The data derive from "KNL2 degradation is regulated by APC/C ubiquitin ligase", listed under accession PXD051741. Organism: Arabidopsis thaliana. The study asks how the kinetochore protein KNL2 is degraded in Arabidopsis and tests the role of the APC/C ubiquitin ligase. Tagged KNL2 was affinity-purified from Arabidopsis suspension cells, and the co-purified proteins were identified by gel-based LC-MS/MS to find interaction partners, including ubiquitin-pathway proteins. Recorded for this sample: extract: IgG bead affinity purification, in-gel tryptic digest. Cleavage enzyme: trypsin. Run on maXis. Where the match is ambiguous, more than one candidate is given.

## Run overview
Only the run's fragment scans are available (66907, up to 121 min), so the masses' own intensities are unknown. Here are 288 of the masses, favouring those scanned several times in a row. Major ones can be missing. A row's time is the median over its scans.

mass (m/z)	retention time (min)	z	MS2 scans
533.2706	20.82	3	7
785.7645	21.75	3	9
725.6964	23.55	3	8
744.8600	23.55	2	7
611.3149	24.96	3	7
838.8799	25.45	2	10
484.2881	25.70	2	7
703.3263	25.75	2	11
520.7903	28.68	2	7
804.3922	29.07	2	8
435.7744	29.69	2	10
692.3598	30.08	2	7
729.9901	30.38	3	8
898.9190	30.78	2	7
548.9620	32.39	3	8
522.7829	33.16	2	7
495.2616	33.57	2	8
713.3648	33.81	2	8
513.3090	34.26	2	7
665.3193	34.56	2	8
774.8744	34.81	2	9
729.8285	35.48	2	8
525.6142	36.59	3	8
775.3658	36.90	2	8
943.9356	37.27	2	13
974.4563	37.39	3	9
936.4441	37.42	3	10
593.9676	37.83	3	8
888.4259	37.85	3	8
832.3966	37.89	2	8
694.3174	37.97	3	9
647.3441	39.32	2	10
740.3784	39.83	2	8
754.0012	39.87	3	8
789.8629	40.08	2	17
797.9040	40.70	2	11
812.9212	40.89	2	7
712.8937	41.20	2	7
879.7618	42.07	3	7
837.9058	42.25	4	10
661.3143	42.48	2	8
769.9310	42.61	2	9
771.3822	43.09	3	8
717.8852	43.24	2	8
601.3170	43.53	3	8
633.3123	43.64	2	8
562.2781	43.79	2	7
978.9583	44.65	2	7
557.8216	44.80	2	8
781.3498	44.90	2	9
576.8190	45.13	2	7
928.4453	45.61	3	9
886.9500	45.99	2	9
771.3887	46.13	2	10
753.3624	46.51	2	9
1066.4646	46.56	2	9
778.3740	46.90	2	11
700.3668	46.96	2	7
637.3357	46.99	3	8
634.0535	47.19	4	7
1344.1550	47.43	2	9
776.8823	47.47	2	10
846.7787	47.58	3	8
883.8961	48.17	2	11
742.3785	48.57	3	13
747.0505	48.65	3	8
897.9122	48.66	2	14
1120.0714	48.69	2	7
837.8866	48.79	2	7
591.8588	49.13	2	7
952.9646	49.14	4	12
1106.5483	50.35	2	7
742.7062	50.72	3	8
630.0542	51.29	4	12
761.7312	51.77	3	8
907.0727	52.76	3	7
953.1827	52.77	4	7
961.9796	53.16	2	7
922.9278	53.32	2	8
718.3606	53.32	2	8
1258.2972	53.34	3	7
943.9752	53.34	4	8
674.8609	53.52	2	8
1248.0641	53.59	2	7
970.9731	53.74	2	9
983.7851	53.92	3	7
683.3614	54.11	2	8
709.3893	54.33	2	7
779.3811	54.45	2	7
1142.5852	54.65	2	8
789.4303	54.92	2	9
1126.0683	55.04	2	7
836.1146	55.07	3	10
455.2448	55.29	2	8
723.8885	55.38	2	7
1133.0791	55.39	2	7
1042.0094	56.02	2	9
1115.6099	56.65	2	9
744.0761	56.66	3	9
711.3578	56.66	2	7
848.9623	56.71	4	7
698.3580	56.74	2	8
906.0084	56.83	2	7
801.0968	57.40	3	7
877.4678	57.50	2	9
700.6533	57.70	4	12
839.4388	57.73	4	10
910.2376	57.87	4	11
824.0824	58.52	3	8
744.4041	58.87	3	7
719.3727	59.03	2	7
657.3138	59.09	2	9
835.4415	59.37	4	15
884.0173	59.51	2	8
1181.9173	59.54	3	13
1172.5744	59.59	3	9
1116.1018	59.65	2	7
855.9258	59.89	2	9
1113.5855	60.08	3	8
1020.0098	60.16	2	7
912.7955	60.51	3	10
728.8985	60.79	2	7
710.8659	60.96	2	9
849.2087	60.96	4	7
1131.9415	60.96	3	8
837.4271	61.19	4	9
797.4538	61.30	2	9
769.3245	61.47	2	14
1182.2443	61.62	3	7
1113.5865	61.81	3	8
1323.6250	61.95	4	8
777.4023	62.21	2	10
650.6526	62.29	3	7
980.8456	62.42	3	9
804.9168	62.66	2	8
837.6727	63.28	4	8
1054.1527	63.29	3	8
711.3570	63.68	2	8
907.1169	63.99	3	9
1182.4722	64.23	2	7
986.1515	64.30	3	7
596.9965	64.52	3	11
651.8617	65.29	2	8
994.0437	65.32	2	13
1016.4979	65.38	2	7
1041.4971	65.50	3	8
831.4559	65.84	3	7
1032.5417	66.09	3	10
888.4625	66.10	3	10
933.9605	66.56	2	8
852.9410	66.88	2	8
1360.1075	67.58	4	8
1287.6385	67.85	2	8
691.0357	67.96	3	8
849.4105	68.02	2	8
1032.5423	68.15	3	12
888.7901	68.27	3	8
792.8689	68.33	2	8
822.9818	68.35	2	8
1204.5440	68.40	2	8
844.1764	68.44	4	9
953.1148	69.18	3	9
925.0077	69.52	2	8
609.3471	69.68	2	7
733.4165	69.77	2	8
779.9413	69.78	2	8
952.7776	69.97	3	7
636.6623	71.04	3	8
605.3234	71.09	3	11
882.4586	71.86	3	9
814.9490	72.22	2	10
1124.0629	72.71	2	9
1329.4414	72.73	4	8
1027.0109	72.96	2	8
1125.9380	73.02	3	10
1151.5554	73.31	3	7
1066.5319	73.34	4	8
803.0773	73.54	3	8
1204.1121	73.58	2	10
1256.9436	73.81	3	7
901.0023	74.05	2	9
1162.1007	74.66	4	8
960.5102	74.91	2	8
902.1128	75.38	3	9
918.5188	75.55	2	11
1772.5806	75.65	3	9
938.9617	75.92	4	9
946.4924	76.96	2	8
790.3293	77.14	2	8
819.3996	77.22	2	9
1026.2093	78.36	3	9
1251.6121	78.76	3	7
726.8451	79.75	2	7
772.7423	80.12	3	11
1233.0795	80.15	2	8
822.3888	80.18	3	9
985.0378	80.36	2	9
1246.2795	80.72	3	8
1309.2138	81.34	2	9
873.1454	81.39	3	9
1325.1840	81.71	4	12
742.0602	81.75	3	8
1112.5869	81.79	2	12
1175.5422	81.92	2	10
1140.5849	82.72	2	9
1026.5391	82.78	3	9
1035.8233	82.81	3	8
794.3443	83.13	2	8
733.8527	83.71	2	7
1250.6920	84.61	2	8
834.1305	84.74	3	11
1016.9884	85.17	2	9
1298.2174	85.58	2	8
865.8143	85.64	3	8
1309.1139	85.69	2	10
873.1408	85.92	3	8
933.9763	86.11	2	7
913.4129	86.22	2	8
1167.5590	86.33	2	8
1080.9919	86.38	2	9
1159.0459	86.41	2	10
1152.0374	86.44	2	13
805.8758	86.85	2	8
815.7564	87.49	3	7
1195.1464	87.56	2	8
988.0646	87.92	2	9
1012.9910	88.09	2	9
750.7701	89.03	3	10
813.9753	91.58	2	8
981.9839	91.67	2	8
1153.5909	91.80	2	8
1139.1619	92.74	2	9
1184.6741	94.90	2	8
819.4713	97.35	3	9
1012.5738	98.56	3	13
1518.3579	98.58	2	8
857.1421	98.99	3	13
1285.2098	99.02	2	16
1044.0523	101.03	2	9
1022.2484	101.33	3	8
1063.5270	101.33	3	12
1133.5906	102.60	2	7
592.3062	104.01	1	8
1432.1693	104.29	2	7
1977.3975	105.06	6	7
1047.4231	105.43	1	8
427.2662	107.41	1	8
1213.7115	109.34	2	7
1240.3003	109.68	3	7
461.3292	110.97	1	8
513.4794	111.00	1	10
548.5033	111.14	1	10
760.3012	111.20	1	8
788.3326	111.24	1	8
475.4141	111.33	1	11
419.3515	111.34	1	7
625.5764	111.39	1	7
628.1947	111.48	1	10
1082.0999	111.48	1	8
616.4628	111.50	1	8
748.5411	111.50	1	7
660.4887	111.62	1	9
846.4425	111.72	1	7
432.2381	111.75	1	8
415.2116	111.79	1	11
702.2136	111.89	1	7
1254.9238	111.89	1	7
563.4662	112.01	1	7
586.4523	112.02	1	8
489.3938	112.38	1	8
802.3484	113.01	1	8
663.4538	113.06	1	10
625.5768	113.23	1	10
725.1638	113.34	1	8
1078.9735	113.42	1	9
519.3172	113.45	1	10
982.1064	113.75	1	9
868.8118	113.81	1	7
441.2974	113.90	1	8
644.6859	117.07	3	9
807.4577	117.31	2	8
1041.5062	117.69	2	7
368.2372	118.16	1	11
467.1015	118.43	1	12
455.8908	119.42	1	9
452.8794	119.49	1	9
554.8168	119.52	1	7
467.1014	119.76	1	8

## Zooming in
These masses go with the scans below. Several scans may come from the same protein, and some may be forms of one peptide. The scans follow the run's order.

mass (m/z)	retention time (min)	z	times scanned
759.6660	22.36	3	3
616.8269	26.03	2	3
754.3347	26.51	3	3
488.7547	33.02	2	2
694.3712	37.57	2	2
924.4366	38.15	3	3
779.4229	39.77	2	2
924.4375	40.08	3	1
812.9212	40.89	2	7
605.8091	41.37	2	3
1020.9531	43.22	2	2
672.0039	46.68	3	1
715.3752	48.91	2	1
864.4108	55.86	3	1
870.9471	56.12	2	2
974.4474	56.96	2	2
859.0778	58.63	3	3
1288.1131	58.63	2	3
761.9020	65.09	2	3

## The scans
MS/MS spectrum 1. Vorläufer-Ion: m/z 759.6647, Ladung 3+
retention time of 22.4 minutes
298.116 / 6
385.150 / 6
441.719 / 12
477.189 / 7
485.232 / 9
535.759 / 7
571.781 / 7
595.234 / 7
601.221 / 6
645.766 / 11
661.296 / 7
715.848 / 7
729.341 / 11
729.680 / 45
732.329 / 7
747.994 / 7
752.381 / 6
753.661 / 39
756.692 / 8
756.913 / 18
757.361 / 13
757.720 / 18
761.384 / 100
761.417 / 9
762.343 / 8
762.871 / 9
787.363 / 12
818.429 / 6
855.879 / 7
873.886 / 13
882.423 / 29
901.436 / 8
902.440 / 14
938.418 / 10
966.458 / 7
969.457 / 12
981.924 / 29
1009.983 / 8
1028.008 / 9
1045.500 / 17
Ion assignments: {"882.423": "y(8)", "441.719": "y(8) 2+", "969.457": "y(9)", "485.232": "y(9) 2+", "535.759": "y(10) 2+", "873.886": "y(17) 2+", "938.418": "y(18) 2+", "981.924": "y(19) 2+", "818.429": "y(8)-CH4SO", "298.116": "b(2)-NH3", "385.150": "b(3)-NH3", "601.221": "b(5)-NH3", "753.661": "p-H2O 3+"}
Candidate: QWSESSNSTEATSPAM(ox)SPAHR (90%)

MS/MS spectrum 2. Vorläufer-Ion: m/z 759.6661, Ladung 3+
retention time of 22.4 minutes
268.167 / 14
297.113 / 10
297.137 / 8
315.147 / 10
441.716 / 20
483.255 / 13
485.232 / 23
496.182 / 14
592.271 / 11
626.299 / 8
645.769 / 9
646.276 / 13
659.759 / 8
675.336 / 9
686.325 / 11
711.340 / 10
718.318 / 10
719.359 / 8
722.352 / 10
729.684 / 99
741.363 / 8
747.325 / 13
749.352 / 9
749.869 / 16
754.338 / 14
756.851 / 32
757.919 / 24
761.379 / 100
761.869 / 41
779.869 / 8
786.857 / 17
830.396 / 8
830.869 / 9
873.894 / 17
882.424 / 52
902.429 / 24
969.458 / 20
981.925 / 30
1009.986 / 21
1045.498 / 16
The same precursor as scan 1 and at about the same time. Shared peaks include that scan's y(8), y(8) 2+, y(9), y(9) 2+, y(17) 2+ and y(19) 2+.
Ion assignments: {"882.424": "y(8)", "441.716": "y(8) 2+", "969.458": "y(9)", "485.232": "y(9) 2+", "686.325": "y(13) 2+", "786.857": "y(15) 2+", "873.894": "y(17) 2+", "981.925": "y(19) 2+", "315.147": "b(2)", "297.137": "b(2)-H2O"}
Candidate: QWSESSNSTEATSPAM(ox)SPAHR (90%)

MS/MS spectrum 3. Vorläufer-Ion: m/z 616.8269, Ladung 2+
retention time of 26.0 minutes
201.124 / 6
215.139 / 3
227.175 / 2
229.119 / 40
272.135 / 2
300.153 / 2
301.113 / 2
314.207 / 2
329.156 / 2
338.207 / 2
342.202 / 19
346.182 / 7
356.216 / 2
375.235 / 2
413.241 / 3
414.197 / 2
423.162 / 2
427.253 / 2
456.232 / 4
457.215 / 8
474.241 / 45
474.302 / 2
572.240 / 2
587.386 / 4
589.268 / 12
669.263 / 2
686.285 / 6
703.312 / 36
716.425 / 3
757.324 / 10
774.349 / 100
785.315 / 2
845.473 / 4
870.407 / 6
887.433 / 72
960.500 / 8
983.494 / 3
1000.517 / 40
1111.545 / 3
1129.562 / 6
Ion assignments: {"375.235": "y(3)", "474.302": "y(4)", "587.386": "y(5)", "716.425": "y(6)", "845.473": "y(7)", "960.500": "y(8)"}
Candidate: SGKDEEIVSLR (90%)

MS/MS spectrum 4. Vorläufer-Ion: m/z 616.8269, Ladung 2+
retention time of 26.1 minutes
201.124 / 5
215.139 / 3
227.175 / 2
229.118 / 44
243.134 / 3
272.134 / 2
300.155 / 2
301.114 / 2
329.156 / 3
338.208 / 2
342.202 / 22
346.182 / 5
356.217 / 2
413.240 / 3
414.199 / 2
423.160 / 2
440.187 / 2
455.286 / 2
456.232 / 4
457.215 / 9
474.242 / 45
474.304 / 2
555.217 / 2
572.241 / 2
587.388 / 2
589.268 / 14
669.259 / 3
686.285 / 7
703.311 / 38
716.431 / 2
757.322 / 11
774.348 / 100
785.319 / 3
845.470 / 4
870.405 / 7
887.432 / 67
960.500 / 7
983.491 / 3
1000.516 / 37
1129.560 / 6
Same precursor as scan 3 and at about the same time. The peaks in common include scan 3's y(4), y(5), y(6), y(7) and y(8).
Ion assignments: {"474.304": "y(4)", "587.388": "y(5)", "716.431": "y(6)", "845.470": "y(7)", "960.500": "y(8)"}
Candidate: SGKDEEIVSLR (90%)

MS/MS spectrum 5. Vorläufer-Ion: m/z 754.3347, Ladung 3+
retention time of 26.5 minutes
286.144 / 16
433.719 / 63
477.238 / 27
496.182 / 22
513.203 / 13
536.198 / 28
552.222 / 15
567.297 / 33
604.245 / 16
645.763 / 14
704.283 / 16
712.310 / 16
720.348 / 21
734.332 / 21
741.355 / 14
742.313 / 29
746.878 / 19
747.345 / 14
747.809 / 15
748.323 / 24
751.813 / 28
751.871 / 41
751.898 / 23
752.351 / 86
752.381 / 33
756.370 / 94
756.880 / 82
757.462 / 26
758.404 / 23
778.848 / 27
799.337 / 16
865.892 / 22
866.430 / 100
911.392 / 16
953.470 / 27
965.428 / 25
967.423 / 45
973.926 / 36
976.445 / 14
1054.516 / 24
Compared with scan 1, the neutral mass is about 15.99 Da lighter. Moved by the same mass, divided by the ion's charge: that scan's y(8) to 866.430, y(8) 2+ to 433.719, y(9) to 953.470, y(9) 2+ to 477.238, y(17) 2+ to 865.892.
Ion assignments: {"567.297": "y(5)", "866.430": "y(8)", "433.719": "y(8) 2+", "953.470": "y(9)", "477.238": "y(9) 2+", "1054.516": "y(10)", "778.848": "y(15) 2+", "865.892": "y(17) 2+", "973.926": "y(19) 2+", "752.351": "y(7)-NH3", "965.428": "y(19)-NH3 2+", "513.203": "b(4)-H2O", "748.323": "p-H2O 3+"}
Candidate: QWSESSNSTEATSPAMSPAHR (90%)

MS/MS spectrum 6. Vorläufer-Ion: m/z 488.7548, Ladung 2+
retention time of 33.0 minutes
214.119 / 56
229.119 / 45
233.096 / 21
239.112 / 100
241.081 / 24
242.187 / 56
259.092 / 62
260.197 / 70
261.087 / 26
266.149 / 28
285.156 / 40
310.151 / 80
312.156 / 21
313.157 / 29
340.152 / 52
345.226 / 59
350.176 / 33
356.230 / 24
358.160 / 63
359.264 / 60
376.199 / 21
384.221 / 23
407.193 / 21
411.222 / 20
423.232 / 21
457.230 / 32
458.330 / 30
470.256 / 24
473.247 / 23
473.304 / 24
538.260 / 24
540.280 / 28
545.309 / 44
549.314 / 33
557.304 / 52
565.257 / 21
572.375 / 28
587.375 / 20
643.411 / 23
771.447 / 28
Ion assignments: {"260.197": "y(2)", "359.264": "y(3)", "458.330": "y(4)", "587.375": "y(5)", "261.087": "b(2)", "242.187": "y(2)-H2O", "233.096": "a(2)"}
Candidate: EMEEVVLK (85%)

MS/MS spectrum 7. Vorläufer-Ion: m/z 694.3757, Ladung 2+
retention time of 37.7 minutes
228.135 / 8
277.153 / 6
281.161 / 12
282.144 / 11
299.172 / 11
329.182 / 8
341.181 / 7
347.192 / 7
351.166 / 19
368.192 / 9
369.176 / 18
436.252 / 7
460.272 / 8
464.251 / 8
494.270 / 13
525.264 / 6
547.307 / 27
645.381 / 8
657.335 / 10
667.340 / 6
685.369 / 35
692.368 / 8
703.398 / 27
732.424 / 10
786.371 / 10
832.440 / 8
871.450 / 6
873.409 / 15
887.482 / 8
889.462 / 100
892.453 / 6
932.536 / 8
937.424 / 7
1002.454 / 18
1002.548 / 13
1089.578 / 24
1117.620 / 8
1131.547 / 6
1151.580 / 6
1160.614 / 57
Ion assignments: {"347.192": "y(3)", "460.272": "y(4)", "547.307": "y(5)", "703.398": "y(7)", "832.440": "y(8)", "889.462": "y(9)", "1002.548": "y(10)", "1089.578": "y(11)", "1160.614": "y(12)", "228.135": "b(2)", "299.172": "b(3)", "329.182": "y(3)-H2O", "871.450": "y(9)-H2O", "281.161": "b(3)-H2O", "282.144": "b(3)-NH3", "368.192": "b(4)-H2O", "369.176": "b(4)-NH3", "667.340": "b(7)-H2O", "685.369": "p-H2O 2+"}
Candidate: QVASLGEGVSLEAK (99%)
Further peaks fit a co-eluting peptide: LTTFEDDEKESEYGYVR, 3+, precursor 694.32. Ions: y(4) 494.270, y(5) 657.335, y(7) 873.409, y(8) 1002.454

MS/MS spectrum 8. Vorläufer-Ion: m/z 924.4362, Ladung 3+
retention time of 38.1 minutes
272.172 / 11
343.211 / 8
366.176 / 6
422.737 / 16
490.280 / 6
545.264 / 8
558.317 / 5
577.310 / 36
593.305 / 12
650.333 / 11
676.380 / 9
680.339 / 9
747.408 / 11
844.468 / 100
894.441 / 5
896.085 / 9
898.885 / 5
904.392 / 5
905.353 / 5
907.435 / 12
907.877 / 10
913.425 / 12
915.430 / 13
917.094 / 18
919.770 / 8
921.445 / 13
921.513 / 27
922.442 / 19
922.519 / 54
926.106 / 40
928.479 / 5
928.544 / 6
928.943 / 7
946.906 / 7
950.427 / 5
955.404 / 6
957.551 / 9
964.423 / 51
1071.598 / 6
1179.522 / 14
Ion assignments: {"272.172": "y(2)", "343.211": "y(3)", "490.280": "y(4)", "577.310": "y(5)", "676.380": "y(6)", "747.408": "y(7)", "844.468": "y(8)", "422.737": "y(8) 2+", "957.551": "y(9)", "1071.598": "y(10)", "593.305": "b(6)", "680.339": "b(7)", "907.877": "b(19) 2+", "964.423": "b(20) 2+", "915.430": "y(18)-NH3 2+", "907.435": "b(10)-H2O", "898.885": "b(19)-H2O 2+", "955.404": "b(20)-H2O 2+"}
Candidate: HAPSSISSTGSNSSN(deam)GNNNLPAVSFAPR (55%) / HAPSSISSTGSN(deam)SSNGNNNLPAVSFAPR (10%) / HAPSSISSTGSNSSNGN(deam)NNLPAVSFAPR (10%) / HAPSSISSTGSNSSNGNN(deam)NLPAVSFAPR (10%)

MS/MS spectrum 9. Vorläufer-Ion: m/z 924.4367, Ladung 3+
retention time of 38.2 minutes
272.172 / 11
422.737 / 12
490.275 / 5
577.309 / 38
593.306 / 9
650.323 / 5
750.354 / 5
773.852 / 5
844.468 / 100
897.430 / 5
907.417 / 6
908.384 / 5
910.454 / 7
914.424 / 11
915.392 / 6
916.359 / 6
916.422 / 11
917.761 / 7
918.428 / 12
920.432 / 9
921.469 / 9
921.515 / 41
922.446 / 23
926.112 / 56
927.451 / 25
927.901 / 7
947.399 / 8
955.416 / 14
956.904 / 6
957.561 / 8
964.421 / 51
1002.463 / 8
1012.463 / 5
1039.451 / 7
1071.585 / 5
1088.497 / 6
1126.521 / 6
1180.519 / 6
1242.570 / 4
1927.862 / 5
Ion assignments: {"272.172": "y(2)", "490.275": "y(4)", "577.309": "y(5)", "844.468": "y(8)", "422.737": "y(8) 2+", "957.561": "y(9)", "1071.585": "y(10)", "593.306": "b(6)", "1012.463": "b(11)", "1126.521": "b(12)", "1927.862": "b(20)", "964.421": "b(20) 2+", "907.417": "b(10)-H2O", "955.416": "b(20)-H2O 2+", "1039.451": "b(22)-H2O 2+", "918.428": "p-H2O 3+"}
Candidate: HAPSSISSTGSNSSN(deam)GNNNLPAVSFAPR (60%) / HAPSSISSTGSNSSNGNN(deam)NLPAVSFAPR (15%) / HAPSSISSTGSNSSNGN(deam)NNLPAVSFAPR (10%)

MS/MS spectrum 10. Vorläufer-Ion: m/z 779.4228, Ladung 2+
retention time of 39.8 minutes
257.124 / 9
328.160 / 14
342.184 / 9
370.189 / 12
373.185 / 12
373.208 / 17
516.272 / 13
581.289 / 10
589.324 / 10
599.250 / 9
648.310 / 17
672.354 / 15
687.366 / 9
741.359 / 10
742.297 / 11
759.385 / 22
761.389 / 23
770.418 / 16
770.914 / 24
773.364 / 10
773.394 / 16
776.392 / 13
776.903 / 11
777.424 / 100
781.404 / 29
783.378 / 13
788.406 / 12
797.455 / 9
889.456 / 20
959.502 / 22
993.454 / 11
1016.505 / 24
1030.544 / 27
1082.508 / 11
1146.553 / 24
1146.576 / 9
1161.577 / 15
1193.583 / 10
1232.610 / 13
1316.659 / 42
Ion assignments: {"648.310": "y(5)", "761.389": "y(6)", "889.456": "y(7)", "1146.553": "y(9)", "1316.659": "y(11)", "797.455": "b(7)", "770.418": "p-H2O 2+", "770.914": "p-NH3 2+"}
Candidate: KLGIEQQLWEASR (90%)

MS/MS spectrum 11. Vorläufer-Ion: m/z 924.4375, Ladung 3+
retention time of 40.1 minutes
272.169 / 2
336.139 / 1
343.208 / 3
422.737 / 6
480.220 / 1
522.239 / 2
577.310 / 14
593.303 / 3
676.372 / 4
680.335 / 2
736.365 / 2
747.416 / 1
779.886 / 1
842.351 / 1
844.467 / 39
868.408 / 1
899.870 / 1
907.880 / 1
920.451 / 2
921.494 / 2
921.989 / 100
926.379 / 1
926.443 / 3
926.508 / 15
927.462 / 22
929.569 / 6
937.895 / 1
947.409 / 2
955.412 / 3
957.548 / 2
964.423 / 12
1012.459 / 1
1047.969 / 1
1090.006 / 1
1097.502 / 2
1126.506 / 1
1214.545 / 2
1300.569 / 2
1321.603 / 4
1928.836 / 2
Ion assignments: {"272.169": "y(2)", "343.208": "y(3)", "577.310": "y(5)", "676.372": "y(6)", "747.416": "y(7)", "844.467": "y(8)", "422.737": "y(8) 2+", "957.548": "y(9)", "736.365": "y(14) 2+", "779.886": "y(15) 2+", "1090.006": "y(22) 2+", "480.220": "b(5)", "593.303": "b(6)", "680.335": "b(7)", "868.408": "b(9)", "1012.459": "b(11)", "1126.506": "b(12)", "1300.569": "b(14)", "907.880": "b(19) 2+", "964.423": "b(20) 2+", "842.351": "b(18)-NH3 2+", "955.412": "b(20)-H2O 2+"}
Candidate: HAPSSISSTGSNSSN(deam)GNNNLPAVSFAPR (60%) / HAPSSISSTGSNSSNGN(deam)NNLPAVSFAPR (15%) / HAPSSISSTGSNSSNGNNN(deam)LPAVSFAPR (10%) / HAPSSISSTGSNSSNGNN(deam)NLPAVSFAPR (10%)

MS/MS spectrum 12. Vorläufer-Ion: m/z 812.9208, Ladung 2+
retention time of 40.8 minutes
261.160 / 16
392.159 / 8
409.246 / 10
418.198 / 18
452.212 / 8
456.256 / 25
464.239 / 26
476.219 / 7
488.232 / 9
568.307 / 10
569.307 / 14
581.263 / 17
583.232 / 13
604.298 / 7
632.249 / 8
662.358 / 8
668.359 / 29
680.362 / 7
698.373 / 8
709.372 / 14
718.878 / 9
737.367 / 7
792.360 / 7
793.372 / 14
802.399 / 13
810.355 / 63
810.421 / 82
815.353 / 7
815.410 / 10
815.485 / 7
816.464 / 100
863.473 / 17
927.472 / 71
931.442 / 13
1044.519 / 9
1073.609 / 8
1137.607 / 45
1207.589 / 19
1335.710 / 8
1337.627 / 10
Ion assignments: {"456.256": "y(4)", "927.472": "y(8)", "464.239": "y(8) 2+", "1137.607": "y(10)", "569.307": "y(10) 2+", "1335.710": "y(12)", "668.359": "y(12) 2+", "718.878": "y(13) 2+", "488.232": "b(5)", "698.373": "b(7)", "863.473": "y(8)-CH4SO", "1073.609": "y(10)-CH4SO", "680.362": "b(7)-H2O", "409.246": "int PTPI"}
Candidate: STTPTPIPNLM(ox)PPSR (90%)

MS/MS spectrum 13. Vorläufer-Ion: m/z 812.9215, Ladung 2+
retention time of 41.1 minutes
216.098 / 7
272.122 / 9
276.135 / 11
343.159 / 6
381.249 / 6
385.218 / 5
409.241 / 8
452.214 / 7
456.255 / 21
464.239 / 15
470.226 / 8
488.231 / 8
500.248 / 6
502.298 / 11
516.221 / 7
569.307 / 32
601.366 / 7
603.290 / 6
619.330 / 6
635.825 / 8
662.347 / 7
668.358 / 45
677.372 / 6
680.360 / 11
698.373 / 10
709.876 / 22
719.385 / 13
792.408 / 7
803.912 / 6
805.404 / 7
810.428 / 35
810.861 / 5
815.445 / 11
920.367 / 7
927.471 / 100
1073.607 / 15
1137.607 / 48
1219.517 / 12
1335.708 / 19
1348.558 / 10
Same precursor as scan 12 and at about the same time. Shared peaks include scan 12's b(7), y(4), y(8), y(8) 2+, y(10), y(10) 2+, y(12) and y(12) 2+.
Ion assignments: {"456.255": "y(4)", "603.290": "y(5)", "927.471": "y(8)", "464.239": "y(8) 2+", "1137.607": "y(10)", "569.307": "y(10) 2+", "1335.708": "y(12)", "668.358": "y(12) 2+", "488.231": "b(5)", "698.373": "b(7)", "1073.607": "y(10)-CH4SO", "709.876": "y(13)-H2O 2+", "272.122": "b(3)-H2O", "470.226": "b(5)-H2O", "680.360": "b(7)-H2O", "803.912": "p-H2O 2+", "409.241": "int PTPI"}
Candidate: STTPTPIPNLM(ox)PPSR (90%)

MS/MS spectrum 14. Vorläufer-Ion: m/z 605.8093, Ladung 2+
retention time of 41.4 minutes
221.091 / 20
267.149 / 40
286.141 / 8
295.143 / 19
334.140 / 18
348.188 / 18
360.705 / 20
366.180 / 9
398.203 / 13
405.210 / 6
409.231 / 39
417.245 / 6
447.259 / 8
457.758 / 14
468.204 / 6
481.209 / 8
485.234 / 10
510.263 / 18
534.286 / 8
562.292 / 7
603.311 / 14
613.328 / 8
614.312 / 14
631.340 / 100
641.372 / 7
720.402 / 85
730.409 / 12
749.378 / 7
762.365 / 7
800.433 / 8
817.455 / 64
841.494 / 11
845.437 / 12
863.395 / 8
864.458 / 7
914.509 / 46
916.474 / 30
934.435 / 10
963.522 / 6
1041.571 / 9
Ion assignments: {"348.188": "y(3)", "447.259": "y(4)", "534.286": "y(5)", "631.340": "y(6)", "730.409": "y(7)", "845.437": "y(8)", "916.474": "y(9)", "295.143": "b(2)", "366.180": "b(3)", "481.209": "b(4)", "613.328": "y(6)-H2O", "614.312": "y(6)-NH3", "267.149": "a(2)", "286.141": "int ADV", "334.140": "int FAD", "398.203": "int PSVN", "485.234": "int PSVNS"}
Candidate: FFADVPSVNSK (99%)

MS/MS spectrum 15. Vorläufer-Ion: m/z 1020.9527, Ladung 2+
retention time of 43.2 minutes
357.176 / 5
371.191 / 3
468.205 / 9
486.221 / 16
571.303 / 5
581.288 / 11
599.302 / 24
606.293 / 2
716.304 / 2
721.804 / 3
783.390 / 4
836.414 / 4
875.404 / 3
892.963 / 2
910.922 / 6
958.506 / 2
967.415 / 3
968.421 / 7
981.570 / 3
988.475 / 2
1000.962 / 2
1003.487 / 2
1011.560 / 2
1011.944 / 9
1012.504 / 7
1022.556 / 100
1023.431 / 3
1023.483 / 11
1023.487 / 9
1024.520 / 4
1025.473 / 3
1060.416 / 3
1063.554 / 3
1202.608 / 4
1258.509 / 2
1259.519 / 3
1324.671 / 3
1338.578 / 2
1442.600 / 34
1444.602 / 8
Ion assignments: {"1060.416": "y(10)", "1258.509": "y(12)", "1442.600": "y(14)", "721.804": "y(14) 2+", "486.221": "b(4)", "599.302": "b(5)", "783.390": "b(7)", "875.404": "b(16) 2+", "910.922": "b(17) 2+", "968.421": "b(18) 2+", "468.205": "b(4)-H2O", "581.288": "b(5)-H2O", "1011.944": "p-H2O 2+", "357.176": "int IDQ"}
Candidate: EIDQLPSPTSSNHDLDADS (90%)

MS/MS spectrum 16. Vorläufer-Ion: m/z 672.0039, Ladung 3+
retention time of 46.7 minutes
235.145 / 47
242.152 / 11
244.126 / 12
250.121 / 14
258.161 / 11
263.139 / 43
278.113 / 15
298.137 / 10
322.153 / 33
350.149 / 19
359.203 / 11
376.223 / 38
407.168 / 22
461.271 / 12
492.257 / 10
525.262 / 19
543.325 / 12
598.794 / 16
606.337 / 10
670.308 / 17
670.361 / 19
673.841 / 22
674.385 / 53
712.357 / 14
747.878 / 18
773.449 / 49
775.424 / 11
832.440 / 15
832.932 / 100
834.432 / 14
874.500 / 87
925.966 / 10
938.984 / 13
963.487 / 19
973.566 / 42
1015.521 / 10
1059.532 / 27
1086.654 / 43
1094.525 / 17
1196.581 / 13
Ion assignments: {"359.203": "y(3)", "543.325": "y(5)", "1059.532": "y(10)", "1196.581": "y(11)", "598.794": "y(11) 2+", "712.357": "y(13) 2+", "747.878": "y(14) 2+", "832.932": "y(16) 2+", "925.966": "y(17) 2+", "350.149": "b(2)", "407.168": "b(3)", "670.308": "b(12)-NH3 2+", "322.153": "a(2)", "242.152": "int GLA"}
Candidate: YWGLAVQHGIC(cam)ADIAPSR (99%)

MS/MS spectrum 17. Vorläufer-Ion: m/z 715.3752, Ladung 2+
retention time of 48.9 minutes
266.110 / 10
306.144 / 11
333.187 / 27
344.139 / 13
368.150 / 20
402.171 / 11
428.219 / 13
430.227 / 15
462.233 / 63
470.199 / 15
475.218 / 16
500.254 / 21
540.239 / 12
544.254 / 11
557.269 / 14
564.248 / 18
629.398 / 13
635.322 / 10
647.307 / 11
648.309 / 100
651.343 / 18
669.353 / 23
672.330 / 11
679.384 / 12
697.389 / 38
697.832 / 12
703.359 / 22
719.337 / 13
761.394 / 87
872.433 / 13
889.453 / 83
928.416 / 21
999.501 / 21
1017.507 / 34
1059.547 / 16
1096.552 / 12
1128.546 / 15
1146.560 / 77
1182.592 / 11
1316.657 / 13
Against scan 10, this peptide measures about 128.10 Da lighter. Recurring here: scan 10's y(5), y(6), y(7), y(9) and y(11). Moved by the same mass: that scan's b(7) to 669.353 (b(6) here).
Ion assignments: {"333.187": "y(3)", "462.233": "y(4)", "648.309": "y(5)", "761.394": "y(6)", "889.453": "y(7)", "1017.507": "y(8)", "1146.560": "y(9)", "1316.657": "y(11)", "669.353": "b(6)", "872.433": "y(7)-NH3", "999.501": "y(8)-H2O", "500.254": "y(8)-H2O 2+", "1128.546": "y(9)-H2O", "651.343": "b(6)-H2O", "557.269": "int QLWE"}
Candidate: LGIEQQLWEASR (99%)

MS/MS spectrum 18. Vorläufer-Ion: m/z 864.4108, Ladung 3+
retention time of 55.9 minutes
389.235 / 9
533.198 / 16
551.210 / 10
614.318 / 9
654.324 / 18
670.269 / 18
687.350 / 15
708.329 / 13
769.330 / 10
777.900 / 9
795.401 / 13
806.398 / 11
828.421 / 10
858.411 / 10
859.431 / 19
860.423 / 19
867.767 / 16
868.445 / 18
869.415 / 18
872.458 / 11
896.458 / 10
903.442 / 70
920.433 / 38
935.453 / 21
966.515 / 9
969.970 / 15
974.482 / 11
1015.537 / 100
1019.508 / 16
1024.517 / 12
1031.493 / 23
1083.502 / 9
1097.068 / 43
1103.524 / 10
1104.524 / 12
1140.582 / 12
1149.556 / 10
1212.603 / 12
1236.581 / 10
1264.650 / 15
Ion assignments: {"389.235": "y(3)", "974.482": "y(8)", "1103.524": "y(9)", "860.423": "y(14) 2+", "828.421": "y(7)-NH3", "1083.502": "b(10)-NH3", "858.411": "p-H2O 3+", "1104.524": "y(9) M+1"}
Candidate: EASALRDELDM(ox)LQEENENVLEK (60%)

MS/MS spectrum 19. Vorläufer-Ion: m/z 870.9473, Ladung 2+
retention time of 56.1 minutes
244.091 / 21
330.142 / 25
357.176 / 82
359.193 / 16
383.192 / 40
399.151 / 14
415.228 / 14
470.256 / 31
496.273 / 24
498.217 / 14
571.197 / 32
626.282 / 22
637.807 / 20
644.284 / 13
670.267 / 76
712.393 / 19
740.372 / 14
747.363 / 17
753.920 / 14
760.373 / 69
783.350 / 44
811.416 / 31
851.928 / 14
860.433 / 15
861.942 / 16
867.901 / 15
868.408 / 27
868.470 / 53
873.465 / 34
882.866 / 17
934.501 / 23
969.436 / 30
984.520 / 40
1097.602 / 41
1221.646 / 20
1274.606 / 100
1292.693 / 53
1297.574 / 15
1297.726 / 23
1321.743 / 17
Ion assignments: {"984.520": "y(9)", "1097.602": "y(10)", "1297.726": "y(12)", "644.284": "b(6)", "626.282": "b(6)-H2O", "861.942": "p-H2O 2+"}
Candidate: EDAQSIINSASSLLHR (60%)

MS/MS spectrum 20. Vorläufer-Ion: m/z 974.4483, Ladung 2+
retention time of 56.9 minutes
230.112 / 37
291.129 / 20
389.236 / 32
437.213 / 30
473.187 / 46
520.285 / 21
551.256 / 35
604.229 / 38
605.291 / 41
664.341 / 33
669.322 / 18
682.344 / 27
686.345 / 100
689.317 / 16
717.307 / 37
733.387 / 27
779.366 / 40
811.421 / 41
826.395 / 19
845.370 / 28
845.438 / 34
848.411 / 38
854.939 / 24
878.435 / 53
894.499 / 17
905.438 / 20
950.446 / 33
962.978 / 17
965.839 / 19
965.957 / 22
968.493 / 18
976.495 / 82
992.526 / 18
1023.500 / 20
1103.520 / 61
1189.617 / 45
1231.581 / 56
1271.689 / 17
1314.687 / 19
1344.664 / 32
Ion assignments: {"389.236": "y(3)", "845.438": "y(7)", "1103.520": "y(9)", "1231.581": "y(10)", "1344.664": "y(11)", "473.187": "b(4)", "604.229": "b(5)", "717.307": "b(6)", "845.370": "b(7)", "689.317": "a(6)"}
Candidate: DELDMLQEENENVLEK (90%)

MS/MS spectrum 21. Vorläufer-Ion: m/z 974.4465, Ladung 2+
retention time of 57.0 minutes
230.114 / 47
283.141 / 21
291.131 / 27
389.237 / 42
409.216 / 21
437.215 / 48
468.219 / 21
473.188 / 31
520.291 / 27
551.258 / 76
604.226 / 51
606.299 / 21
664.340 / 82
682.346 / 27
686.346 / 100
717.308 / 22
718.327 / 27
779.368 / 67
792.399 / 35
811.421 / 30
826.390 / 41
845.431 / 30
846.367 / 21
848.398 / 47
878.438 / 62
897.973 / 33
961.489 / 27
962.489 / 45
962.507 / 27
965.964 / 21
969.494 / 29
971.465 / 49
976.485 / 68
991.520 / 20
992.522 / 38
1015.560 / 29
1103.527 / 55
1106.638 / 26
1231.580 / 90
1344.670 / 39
Same precursor as scan 20 and at about the same time. Shared peaks include scan 20's b(4), b(5), b(6), y(3), y(7), y(9), y(10) and y(11).
Ion assignments: {"389.237": "y(3)", "845.431": "y(7)", "1103.527": "y(9)", "1231.580": "y(10)", "1344.670": "y(11)", "473.188": "b(4)", "604.226": "b(5)", "717.308": "b(6)"}
Candidate: DELDMLQEENENVLEK (90%)

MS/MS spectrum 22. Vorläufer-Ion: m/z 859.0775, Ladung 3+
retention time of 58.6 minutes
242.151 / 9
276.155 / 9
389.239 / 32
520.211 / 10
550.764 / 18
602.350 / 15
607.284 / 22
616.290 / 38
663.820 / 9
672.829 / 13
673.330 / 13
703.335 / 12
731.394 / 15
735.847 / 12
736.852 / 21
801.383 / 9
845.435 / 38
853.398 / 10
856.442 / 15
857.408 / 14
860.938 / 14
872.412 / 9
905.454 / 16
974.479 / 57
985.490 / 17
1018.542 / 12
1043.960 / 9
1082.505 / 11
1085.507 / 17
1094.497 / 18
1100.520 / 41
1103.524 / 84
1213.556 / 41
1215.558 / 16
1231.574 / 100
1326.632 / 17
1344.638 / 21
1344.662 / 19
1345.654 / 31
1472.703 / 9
Relative to scan 20, this peptide measures about 627.33 Da heavier. Shared peaks include that scan's y(3), y(7), y(9) and y(11). Moved by the same mass: that scan's b(4) to 1100.520 (b(10) here), b(6) to 1344.638 (b(12) here), b(7) to 1472.703 (b(13) here).
Ion assignments: {"276.155": "y(2)", "389.239": "y(3)", "602.350": "y(5)", "731.394": "y(6)", "845.435": "y(7)", "974.479": "y(8)", "1103.524": "y(9)", "1344.662": "y(11)", "872.412": "b(8)", "985.490": "b(9)", "1100.520": "b(10)", "550.764": "b(10) 2+", "616.290": "b(11) 2+", "1344.638": "b(12)", "672.829": "b(12) 2+", "1472.703": "b(13)", "736.852": "b(13) 2+", "801.383": "b(14) 2+", "1085.507": "y(9)-H2O", "1082.505": "b(10)-H2O", "1213.556": "b(11)-H2O", "607.284": "b(11)-H2O 2+", "1326.632": "b(12)-H2O", "663.820": "b(12)-H2O 2+", "853.398": "p-NH3 3+", "242.151": "int LQ", "673.330": "b(12) 2+ M+1"}
Candidate: EASALRDELDMLQEENENVLEK (99%)

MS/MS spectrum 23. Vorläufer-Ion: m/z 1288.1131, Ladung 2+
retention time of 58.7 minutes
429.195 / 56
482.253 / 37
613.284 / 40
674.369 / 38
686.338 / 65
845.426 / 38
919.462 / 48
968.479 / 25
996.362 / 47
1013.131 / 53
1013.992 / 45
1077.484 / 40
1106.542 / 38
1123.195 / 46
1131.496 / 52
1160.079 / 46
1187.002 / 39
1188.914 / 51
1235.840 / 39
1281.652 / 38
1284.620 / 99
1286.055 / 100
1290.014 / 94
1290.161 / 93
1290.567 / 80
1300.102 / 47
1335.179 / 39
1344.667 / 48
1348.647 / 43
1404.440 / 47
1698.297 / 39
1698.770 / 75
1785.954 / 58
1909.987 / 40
Ion assignments: {"845.426": "y(7)", "1344.667": "b(12)", "968.479": "b(9)-NH3"}
Candidate: EASALRDELDMLQEENENVLEK (60%)

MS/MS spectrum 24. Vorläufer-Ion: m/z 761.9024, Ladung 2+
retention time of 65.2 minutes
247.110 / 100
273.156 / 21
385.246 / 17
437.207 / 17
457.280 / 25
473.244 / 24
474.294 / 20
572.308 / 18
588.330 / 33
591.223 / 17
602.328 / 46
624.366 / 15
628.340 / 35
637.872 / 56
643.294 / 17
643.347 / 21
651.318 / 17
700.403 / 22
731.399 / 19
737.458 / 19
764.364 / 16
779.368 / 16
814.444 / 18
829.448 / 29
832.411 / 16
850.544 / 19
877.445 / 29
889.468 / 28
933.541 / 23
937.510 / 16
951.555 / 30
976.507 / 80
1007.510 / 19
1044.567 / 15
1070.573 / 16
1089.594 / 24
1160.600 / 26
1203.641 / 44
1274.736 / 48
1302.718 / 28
Ion assignments: {"764.364": "b(6)", "877.445": "b(7)", "976.507": "b(8)", "628.340": "y(6)-H2O"}
Candidate: DKNRSYIVDISGR (40%)

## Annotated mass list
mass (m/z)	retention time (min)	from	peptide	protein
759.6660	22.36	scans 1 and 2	QWSESSNSTEATSPAM(ox)SPAHR	SCD2
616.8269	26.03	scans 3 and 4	SGKDEEIVSLR	SCD2
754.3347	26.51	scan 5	QWSESSNSTEATSPAMSPAHR	SCD2
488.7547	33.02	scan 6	EMEEVVLK	SCD2
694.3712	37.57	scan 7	QVASLGEGVSLEAK	SCD2
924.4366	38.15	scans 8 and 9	HAPSSISSTGSNSSN(deam)GNNNLPAVSFAPR (site uncertain)	SCD2
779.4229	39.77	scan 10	KLGIEQQLWEASR	SCD2
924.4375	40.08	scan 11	HAPSSISSTGSNSSN(deam)GNNNLPAVSFAPR (site uncertain)	SCD2
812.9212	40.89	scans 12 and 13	STTPTPIPNLM(ox)PPSR	SCD2
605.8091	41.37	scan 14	FFADVPSVNSK	SCD2
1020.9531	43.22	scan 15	EIDQLPSPTSSNHDLDADS	SCD2
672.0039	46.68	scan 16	YWGLAVQHGIC(cam)ADIAPSR	SCD2
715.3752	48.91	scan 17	LGIEQQLWEASR	SCD2
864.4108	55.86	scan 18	EASALRDELDM(ox)LQEENENVLEK (uncertain)	SCD2, if the peptide is right
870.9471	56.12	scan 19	EDAQSIINSASSLLHR (uncertain)	PLC2, if the peptide is right
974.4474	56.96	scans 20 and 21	DELDMLQEENENVLEK	SCD2
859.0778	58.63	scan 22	EASALRDELDMLQEENENVLEK	SCD2
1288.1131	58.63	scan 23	EASALRDELDMLQEENENVLEK (uncertain)	SCD2, if the peptide is right
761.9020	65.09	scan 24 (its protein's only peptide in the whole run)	DKNRSYIVDISGR (only a guess)	AT4G01090 protein (Q9M155), if the peptide is right (rests on one peptide)

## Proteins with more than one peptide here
- Scans 1, 2, 3, 4, 5, 6, 7, 8, 9, 10, 11, 12, 13, 14, 15, 16, 17, 20, 21 and 22: 13 peptides of Coiled-coil domain-containing protein SCD2 (SCD2, Q8RWD5). These scans cover residues 14-34, 98-125, 159-173, 196-206, 213-234, 255-268, 292-302, 342-349, 356-373, 545-557 and 559-577 of its 577 residues. Scans 18 and 23 may belong here too.